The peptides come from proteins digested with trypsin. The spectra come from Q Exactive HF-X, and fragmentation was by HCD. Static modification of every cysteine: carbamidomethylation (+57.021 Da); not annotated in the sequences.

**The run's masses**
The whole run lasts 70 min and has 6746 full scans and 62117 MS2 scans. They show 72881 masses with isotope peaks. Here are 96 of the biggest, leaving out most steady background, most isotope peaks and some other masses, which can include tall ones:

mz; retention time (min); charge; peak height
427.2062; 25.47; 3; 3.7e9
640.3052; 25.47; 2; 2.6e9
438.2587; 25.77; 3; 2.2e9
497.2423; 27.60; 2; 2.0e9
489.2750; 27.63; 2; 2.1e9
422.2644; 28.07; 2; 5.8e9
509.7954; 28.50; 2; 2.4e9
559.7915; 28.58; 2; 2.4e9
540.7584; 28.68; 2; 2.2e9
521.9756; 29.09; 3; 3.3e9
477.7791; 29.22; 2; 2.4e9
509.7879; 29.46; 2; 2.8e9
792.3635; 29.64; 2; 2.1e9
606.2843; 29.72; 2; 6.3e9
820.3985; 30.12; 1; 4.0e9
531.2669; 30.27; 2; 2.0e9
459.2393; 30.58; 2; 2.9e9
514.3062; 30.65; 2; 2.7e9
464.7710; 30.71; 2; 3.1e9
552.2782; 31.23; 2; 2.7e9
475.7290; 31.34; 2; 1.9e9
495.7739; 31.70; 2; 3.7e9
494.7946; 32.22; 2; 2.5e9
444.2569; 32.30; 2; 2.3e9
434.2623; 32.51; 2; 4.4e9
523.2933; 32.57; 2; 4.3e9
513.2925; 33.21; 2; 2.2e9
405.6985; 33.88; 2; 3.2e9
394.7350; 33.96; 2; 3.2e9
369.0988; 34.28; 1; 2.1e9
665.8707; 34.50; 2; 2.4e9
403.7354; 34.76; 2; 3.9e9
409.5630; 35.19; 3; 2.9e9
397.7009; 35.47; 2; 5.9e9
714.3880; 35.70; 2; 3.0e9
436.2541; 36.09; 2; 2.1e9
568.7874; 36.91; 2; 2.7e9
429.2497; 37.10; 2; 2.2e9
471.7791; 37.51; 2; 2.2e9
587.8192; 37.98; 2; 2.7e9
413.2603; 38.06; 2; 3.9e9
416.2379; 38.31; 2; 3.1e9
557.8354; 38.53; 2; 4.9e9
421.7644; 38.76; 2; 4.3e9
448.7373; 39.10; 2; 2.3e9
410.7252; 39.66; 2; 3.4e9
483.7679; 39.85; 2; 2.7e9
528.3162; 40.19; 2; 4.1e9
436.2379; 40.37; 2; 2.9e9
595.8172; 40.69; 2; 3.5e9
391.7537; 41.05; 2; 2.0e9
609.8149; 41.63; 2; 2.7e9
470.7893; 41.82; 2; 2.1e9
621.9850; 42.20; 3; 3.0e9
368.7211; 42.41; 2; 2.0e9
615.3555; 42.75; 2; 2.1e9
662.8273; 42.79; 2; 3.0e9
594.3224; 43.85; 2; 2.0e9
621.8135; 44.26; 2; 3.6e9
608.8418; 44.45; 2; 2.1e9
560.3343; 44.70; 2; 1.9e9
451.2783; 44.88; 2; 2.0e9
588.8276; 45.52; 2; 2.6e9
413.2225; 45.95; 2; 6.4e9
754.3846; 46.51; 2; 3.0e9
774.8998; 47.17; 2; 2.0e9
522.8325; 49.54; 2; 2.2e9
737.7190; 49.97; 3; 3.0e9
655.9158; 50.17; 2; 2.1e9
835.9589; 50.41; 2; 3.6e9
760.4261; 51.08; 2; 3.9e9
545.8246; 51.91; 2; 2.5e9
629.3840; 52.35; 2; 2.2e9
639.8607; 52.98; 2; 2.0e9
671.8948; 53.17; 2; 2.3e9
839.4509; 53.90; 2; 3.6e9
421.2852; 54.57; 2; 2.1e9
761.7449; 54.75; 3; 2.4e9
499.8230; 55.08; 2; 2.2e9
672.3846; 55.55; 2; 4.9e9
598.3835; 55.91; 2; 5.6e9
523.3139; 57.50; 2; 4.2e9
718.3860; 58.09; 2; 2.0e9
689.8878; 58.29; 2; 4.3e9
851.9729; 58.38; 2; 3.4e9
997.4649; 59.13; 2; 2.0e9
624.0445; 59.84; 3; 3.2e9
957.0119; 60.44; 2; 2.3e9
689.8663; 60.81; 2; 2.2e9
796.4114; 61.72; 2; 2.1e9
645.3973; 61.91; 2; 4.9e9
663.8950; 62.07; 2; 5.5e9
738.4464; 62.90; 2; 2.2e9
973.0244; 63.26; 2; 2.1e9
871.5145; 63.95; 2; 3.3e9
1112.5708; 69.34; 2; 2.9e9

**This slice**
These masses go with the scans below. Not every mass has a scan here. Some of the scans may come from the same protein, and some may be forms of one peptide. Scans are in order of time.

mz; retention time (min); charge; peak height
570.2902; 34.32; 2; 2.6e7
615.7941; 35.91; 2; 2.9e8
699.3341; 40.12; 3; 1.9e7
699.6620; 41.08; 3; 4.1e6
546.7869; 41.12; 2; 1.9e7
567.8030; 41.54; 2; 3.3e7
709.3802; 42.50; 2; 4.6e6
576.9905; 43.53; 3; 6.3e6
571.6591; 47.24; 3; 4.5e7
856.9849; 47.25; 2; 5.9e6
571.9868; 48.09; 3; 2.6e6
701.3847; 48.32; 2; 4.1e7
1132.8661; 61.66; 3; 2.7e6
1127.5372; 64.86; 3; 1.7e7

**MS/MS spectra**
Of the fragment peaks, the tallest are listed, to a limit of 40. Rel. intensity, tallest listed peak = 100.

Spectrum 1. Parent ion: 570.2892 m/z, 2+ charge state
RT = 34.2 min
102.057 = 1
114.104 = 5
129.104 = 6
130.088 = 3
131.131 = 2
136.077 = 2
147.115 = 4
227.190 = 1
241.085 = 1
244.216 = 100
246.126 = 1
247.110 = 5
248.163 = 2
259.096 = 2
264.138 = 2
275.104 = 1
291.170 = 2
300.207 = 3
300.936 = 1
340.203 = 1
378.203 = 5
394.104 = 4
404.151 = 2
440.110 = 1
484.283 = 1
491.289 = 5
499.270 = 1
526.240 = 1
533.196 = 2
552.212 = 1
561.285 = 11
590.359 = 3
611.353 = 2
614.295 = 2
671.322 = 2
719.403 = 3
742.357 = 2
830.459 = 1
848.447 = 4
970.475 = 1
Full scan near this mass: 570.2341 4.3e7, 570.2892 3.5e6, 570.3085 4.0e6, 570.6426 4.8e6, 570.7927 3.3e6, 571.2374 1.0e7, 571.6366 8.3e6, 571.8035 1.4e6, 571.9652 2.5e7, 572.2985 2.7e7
Possible identities:
- QYEEVLSGSK | confident, 99%
Annotation:
ion	m/z
y1+	147.115
y3+	291.170
y4+	378.203
y5+	491.289
y6+	590.359
y7+	719.403
y8+	848.447
y1-H2O+	129.104
y1-NH3+	130.088
b2-NH3+	275.104
b3-NH3+	404.151
b4-NH3+	533.196
a2+	264.138
precursor-H2O++	561.285
imm. E	102.057
imm. Y	136.077

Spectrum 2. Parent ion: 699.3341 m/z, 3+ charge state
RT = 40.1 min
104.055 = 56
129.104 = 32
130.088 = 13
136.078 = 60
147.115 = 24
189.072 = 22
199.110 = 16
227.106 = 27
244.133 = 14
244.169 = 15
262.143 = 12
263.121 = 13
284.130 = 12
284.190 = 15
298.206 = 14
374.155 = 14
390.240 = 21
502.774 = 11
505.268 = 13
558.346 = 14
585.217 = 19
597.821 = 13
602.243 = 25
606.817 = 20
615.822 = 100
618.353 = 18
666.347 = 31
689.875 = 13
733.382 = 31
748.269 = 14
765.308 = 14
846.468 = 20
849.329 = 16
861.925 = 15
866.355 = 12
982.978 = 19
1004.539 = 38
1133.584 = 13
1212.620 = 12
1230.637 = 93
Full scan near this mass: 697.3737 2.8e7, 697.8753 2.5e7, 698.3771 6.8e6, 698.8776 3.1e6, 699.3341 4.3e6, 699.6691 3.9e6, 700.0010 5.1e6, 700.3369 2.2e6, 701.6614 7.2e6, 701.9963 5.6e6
Possible identities:
- MGGQNNYTPEGTLDIDKDK | confident, 99%
Annotation:
ion	m/z
y1+	147.115
y2+	262.143
y3+	390.240
y4+	505.268
y5+	618.353
y6+	733.382
y7+	846.468
y9+	1004.539
y9++	502.774
y10+	1133.584
y11+	1230.637
y11++	615.822
y12++	666.347
y15++	861.925
y18++	982.978
b2+	189.072
b4+	374.155
b6+	602.243
b7+	765.308
b8+	866.355
y1-H2O+	129.104
y1-NH3+	130.088
y2-H2O+	244.133
y11-H2O+	1212.620
y11-H2O++	606.817
b6-NH3+	585.217
b8-NH3+	849.329
int TP	199.110
int PE	227.106
int PEG	284.130
imm. M	104.055
imm. Y	136.078

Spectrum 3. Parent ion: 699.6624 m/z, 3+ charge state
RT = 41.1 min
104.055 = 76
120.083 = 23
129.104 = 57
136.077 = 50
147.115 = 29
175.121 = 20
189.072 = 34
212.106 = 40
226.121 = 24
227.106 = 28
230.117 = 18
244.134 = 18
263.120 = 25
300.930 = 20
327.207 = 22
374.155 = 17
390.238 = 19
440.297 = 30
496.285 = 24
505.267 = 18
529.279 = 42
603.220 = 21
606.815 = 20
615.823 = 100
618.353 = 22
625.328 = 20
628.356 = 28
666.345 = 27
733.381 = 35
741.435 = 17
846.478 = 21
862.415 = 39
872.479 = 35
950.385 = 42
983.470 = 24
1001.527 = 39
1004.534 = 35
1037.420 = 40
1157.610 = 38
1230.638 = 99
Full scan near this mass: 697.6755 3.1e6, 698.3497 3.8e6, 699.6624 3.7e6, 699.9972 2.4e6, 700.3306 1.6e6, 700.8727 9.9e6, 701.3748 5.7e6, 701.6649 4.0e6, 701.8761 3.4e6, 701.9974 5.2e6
Compared with scan 2, the neutral mass is about 0.98 Da heavier. The peaks in common include scan 2's y4+, y5+, y6+, y7+, y9+, y11+, y11++ and y12++. Moved by the same mass, divided by the ion's charge: scan 2's b6+ to 603.220, y15++ to 862.415, y18++ to 983.470.
Possible identities:
- MGGQNN[Deamidated]YTPEGTLDIDKDK | leaning, 70%
- MGGQN[Deamidated]NYTPEGTLDIDKDK | doubtful, 30%
Positional isomers that this scan does not fully resolve.
Annotation, assuming the first:
ion	m/z
y1+	147.115
y3+	390.238
y4+	505.267
y5+	618.353
y6+	733.381
y7+	846.478
y9+	1004.534
y11+	1230.638
y11++	615.823
y12++	666.345
y15++	862.415
y18++	983.470
b2+	189.072
b4+	374.155
b6+	603.220
y1-H2O+	129.104
y2-H2O+	244.134
y11-H2O++	606.815
int PE	227.106
imm. M	104.055
imm. Y	136.077

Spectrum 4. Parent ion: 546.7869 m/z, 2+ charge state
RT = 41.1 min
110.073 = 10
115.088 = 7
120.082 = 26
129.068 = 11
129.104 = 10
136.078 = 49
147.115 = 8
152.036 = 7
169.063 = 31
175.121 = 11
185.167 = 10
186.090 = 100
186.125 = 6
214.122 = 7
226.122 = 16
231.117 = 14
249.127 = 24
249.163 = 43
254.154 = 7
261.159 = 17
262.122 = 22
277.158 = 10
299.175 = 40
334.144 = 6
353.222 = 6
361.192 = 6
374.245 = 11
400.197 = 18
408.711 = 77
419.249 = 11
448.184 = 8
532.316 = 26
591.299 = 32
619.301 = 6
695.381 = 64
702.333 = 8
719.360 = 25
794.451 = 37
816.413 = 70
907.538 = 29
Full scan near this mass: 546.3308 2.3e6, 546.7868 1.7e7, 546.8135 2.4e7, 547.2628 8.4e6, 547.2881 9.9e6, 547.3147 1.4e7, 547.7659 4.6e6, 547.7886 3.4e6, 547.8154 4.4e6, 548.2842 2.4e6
Possible identities:
- IYPQGDMLR | confident, 99%
Annotation:
ion	m/z
y1+	175.121
y3+	419.249
y5+	591.299
y6+	719.360
y7+	816.413
y7++	408.711
b2+	277.158
y6-NH3+	702.333
y7-NH3++	400.197
a2+	249.163
imm. Y	136.078
Apparently also in the isolation window: GQLVYGTLGGK, charge 2, m/z 546.81; its peaks: y1+ 147.115, b2+ 186.090, y3+ 261.159, b3+ 299.175, y4+ 374.245, y6+ 532.316, y7+ 695.381, y8+ 794.451, y9+ 907.538

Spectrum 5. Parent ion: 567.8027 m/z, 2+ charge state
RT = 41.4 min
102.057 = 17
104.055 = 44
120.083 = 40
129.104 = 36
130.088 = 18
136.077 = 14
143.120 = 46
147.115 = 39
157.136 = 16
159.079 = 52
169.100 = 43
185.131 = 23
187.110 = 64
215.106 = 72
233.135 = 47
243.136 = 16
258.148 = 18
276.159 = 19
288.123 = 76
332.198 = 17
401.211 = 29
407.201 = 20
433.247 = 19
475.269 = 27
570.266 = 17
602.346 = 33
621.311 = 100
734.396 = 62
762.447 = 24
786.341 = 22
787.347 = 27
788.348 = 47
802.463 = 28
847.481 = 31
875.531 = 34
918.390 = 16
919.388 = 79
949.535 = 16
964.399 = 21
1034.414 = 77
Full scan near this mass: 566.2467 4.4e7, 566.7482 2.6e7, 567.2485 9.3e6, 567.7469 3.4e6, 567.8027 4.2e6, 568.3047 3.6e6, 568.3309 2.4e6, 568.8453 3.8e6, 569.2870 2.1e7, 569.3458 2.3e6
Possible identities:
- TGELLGMTGQK | confident, 99%
Annotation:
ion	m/z
y1+	147.115
y3+	332.198
y4+	433.247
y6+	621.311
y7+	734.396
y8+	847.481
b2+	159.079
b3+	288.123
b4+	401.211
y1-H2O+	129.104
y1-NH3+	130.088
y2-NH3+	258.148
imm. E	102.057
imm. M	104.055

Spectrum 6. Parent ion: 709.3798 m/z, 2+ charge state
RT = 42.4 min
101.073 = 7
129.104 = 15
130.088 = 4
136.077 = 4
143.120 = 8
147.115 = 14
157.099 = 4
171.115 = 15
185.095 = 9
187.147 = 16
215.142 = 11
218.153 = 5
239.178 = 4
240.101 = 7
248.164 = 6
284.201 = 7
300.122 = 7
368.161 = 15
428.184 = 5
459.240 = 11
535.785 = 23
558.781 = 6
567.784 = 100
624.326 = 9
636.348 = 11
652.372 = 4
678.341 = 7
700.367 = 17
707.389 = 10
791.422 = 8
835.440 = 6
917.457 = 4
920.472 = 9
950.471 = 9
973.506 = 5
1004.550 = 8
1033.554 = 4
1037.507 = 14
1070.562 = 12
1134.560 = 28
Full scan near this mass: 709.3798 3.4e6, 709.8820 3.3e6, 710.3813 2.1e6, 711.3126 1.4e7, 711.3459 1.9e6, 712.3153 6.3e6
Possible identities:
- IGLPSDQASAM[Oxidation]LAK | confident, 99%
Annotation:
ion	m/z
y1+	147.115
y2+	218.153
y6+	636.348
y7+	707.389
y8+	835.440
y9+	950.471
y10+	1037.507
y11+	1134.560
y11++	567.784
y12++	624.326
b2+	171.115
b3+	284.201
y1-H2O+	129.104
y1-NH3+	130.088
y10-CH4SO+	973.506
y11-CH4SO+	1070.562
y11-CH4SO++	535.785
y11-H2O++	558.781
a2+	143.120
int PS-CO	157.099
int PS	185.095
int PSD	300.122
int PSDQ	428.184
imm. Q	101.073

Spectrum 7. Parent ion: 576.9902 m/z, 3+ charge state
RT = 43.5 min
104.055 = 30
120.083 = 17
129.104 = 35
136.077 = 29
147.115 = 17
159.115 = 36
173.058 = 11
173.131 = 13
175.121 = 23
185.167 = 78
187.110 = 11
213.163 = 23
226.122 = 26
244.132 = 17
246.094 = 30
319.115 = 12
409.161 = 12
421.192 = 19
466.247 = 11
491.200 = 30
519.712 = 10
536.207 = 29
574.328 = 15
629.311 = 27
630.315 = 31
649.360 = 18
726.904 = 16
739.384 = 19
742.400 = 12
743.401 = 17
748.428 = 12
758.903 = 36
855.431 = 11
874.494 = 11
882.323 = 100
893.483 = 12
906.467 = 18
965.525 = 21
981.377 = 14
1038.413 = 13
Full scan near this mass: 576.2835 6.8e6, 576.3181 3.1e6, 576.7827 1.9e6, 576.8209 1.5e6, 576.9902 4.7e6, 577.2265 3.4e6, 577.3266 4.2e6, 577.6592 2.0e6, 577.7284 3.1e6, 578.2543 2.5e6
Possible identities:
- VISLDNNVM[Oxidation]VDRPLK | tentative, 60%
- something unlisted | tentative, 40%
Annotation:
ion	m/z
y1+	147.115
y7+	874.494
y13++	758.903
b2+	213.163
a2+	185.167
imm. M	104.055

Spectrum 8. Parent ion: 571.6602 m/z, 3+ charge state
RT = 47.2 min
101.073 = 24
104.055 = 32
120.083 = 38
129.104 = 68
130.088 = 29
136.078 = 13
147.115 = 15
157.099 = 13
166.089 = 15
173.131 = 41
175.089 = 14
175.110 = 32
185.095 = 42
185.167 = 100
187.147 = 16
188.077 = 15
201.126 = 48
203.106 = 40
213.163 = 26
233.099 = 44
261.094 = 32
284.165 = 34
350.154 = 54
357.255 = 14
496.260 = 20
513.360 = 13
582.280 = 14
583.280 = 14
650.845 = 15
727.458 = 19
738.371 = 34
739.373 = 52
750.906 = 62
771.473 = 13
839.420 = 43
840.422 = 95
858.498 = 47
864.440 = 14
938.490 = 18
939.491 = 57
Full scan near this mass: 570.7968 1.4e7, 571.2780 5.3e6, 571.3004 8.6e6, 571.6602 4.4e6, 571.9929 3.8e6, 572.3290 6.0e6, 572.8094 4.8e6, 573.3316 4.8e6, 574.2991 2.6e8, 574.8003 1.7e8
Possible identities:
- VISLDNNVMVDRPLK | confident, 99%
Annotation:
ion	m/z
y1+	147.115
y3+	357.255
y4+	513.360
y6+	727.458
y7+	858.498
y11++	650.845
y13++	750.906
b2+	213.163
y1-H2O+	129.104
y1-NH3+	130.088
b7-NH3+	739.373
a2+	185.167
imm. M	104.055

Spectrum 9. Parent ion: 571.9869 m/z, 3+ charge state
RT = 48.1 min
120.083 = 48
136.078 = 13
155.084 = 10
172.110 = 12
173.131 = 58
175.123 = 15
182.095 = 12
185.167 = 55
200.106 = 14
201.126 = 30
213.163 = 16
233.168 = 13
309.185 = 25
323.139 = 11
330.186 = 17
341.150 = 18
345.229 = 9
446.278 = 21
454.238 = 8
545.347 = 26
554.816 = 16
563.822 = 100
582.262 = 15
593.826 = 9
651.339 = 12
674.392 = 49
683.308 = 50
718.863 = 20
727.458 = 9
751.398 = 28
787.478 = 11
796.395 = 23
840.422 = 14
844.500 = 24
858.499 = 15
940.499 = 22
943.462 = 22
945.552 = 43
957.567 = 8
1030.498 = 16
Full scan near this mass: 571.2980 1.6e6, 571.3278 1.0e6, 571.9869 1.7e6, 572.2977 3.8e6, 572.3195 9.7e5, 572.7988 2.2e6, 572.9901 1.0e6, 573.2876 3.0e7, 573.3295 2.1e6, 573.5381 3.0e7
Possible identities:
- VISLDNN[Deamidated]VMVDRPLK | tentative, 45%
- VISLDN[Deamidated]NVMVDRPLK | tentative, 45%
Positional isomers that this scan does not fully resolve.
Annotation, assuming the first:
ion	m/z
y6+	727.458
y7+	858.499
y8+	957.567
y10++	593.826
y11++	651.339
y13++	751.398
b2+	213.163
a2+	185.167

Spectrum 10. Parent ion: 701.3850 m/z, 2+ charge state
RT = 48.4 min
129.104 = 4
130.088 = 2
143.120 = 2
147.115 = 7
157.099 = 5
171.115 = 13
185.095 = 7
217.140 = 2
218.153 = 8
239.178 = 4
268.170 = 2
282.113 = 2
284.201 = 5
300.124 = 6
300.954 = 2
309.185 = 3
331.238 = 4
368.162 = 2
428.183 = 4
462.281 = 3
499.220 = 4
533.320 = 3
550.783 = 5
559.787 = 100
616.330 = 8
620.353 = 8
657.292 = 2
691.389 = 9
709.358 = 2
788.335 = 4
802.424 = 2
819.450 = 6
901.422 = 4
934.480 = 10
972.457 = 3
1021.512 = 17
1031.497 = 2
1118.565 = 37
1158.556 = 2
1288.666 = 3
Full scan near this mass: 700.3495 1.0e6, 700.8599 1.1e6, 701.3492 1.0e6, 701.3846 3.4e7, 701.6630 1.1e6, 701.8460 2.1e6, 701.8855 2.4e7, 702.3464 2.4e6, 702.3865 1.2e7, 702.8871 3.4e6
Compared with scan 6, the neutral mass is about 15.99 Da lighter. The peaks in common include scan 6's b2+, b3+, y1+ and y2+. Shifted by that mass: that scan's y6+ to 620.353, y7+ to 691.389, y8+ to 819.450, y9+ to 934.480, y10+ to 1021.512.
Possible identities:
- IGLPSDQASAMLAK | confident, 99%
Annotation:
ion	m/z
y1+	147.115
y2+	218.153
y3+	331.238
y4+	462.281
y5+	533.320
y6+	620.353
y7+	691.389
y8+	819.450
y9+	934.480
y10+	1021.512
y11+	1118.565
y11++	559.787
y12++	616.330
y13+	1288.666
b2+	171.115
b3+	284.201
y1-H2O+	129.104
y1-NH3+	130.088
y8-NH3+	802.424
y11-H2O++	550.783
a2+	143.120
int PS-CO	157.099
int PS	185.095
int GLP	268.170
int PSD-H2O	282.113
int PSD	300.124
int PSDQ	428.183
int PSDQA	499.220

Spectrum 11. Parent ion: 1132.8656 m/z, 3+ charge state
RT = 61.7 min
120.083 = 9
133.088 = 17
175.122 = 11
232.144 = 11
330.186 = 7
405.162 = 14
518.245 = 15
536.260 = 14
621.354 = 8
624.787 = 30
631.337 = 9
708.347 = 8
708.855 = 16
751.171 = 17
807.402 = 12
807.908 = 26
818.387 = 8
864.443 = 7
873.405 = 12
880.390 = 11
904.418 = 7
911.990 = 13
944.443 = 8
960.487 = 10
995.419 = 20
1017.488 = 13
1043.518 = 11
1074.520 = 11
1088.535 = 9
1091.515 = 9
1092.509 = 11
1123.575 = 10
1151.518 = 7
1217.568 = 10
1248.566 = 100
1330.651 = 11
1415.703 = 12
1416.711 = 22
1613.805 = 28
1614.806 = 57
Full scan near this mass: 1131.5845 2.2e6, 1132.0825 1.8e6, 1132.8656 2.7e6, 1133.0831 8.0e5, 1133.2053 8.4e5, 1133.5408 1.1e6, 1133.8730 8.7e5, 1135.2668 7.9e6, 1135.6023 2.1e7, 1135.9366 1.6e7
Possible identities:
- SKDVTDEEIAEISENLM[Oxidation]NLPGVDTSTDWDR at M+1 | leaning, 75%
- SKDVTDEEIAEISEN[Deamidated]LM[Oxidation]NLPGVDTSTDWDR | doubtful, 5%
- SKDVTDEEIAEISENLM[Oxidation]N[Deamidated]LPGVDTSTDWDR | doubtful, 5%
Deamidation and a 13C precursor both add about 1 Da.
Annotation, assuming the first:
ion	m/z
y1+	175.122
y7+	880.390
y8+	995.419
y10+	1151.518
y11+	1248.566
y11++	624.787
b9+	1017.488
b10+	1088.535
b11+	1217.568
b12+	1330.651
b19++	1074.520
b10-NH3++	536.260

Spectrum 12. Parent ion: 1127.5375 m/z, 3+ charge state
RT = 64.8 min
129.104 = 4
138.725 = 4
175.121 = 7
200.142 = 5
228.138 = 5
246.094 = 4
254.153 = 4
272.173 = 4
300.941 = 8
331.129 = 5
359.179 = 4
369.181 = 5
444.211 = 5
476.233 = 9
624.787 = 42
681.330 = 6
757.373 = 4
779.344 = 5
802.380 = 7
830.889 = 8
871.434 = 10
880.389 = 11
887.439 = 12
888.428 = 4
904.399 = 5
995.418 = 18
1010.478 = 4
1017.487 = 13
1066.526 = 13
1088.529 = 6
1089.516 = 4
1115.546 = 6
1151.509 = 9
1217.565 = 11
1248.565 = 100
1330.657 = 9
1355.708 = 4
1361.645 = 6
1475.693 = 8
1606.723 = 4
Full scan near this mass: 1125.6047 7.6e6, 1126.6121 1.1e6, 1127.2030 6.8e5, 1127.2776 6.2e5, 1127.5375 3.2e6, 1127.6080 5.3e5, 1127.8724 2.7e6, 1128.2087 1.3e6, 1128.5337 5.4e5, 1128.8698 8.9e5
Possible identities:
- SKDVTDEEIAEISENLMNLPGVDTSTDWDR at M+1 | confident, 99%
Annotation:
ion	m/z
y1+	175.121
y3+	476.233
y6+	779.344
y7+	880.389
y8+	995.418
y10+	1151.509
y11+	1248.565
y11++	624.787
y12+	1361.645
y12++	681.330
y13+	1475.693
y14+	1606.723
b8+	904.399
b9+	1017.487
b10+	1088.529
b11+	1217.565
b12+	1330.657
b15++	830.889
b16++	887.439
b19++	1066.526
int NL-CO	200.142
int NL	228.138
int MN	246.094
int PGV	254.153
int SEN	331.129
int NLM	359.179
int PGVD	369.181
int ISEN	444.211

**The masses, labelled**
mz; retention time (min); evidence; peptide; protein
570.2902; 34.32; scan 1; QYEEVLSGSK; Penicillin-binding protein (A0A7Z8CXM4)
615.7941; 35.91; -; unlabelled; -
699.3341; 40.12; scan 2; MGGQNNYTPEGTLDIDKDK; Penicillin-binding protein (A0A7Z8CXM4)
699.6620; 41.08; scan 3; MGGQNN[Deamidated]YTPEGTLDIDKDK (site uncertain); Penicillin-binding protein (A0A7Z8CXM4)
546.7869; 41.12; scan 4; IYPQGDMLR; Penicillin-binding protein (A0A7Z8CXM4)
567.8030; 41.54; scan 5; TGELLGMTGQK; Penicillin-binding protein (A0A7Z8CXM4)
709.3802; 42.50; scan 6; IGLPSDQASAM[Oxidation]LAK; Penicillin-binding protein (A0A7Z8CXM4)
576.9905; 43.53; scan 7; VISLDNNVM[Oxidation]VDRPLK (uncertain); Penicillin-binding protein (A0A7Z8CXM4), if the peptide is right
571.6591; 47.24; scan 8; VISLDNNVMVDRPLK; Penicillin-binding protein (A0A7Z8CXM4)
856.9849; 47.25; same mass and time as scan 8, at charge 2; VISLDNNVMVDRPLK; Penicillin-binding protein (A0A7Z8CXM4)
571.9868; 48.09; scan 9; VISLDNN[Deamidated]VMVDRPLK (site uncertain); Penicillin-binding protein (A0A7Z8CXM4)
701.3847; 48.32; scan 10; IGLPSDQASAMLAK; Penicillin-binding protein (A0A7Z8CXM4)
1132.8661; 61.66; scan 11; SKDVTDEEIAEISENLM[Oxidation]NLPGVDTSTDWDR at M+1 (uncertain); Penicillin-binding protein (A0A7Z8CXM4)
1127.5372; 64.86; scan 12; SKDVTDEEIAEISENLMNLPGVDTSTDWDR at M+1; Penicillin-binding protein (A0A7Z8CXM4)

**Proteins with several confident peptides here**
- Scans 1, 2, 3, 4, 5, 6, 8, 9, 10, 11 and 12: 7 peptides of Penicillin-binding protein (CKN69_12300, A0A7Z8CXM4). These scans cover residues 188-226, 237-250, 266-275, 343-353, 392-406 and 446-464 of its 676 residues. Scan 7 may belong here too.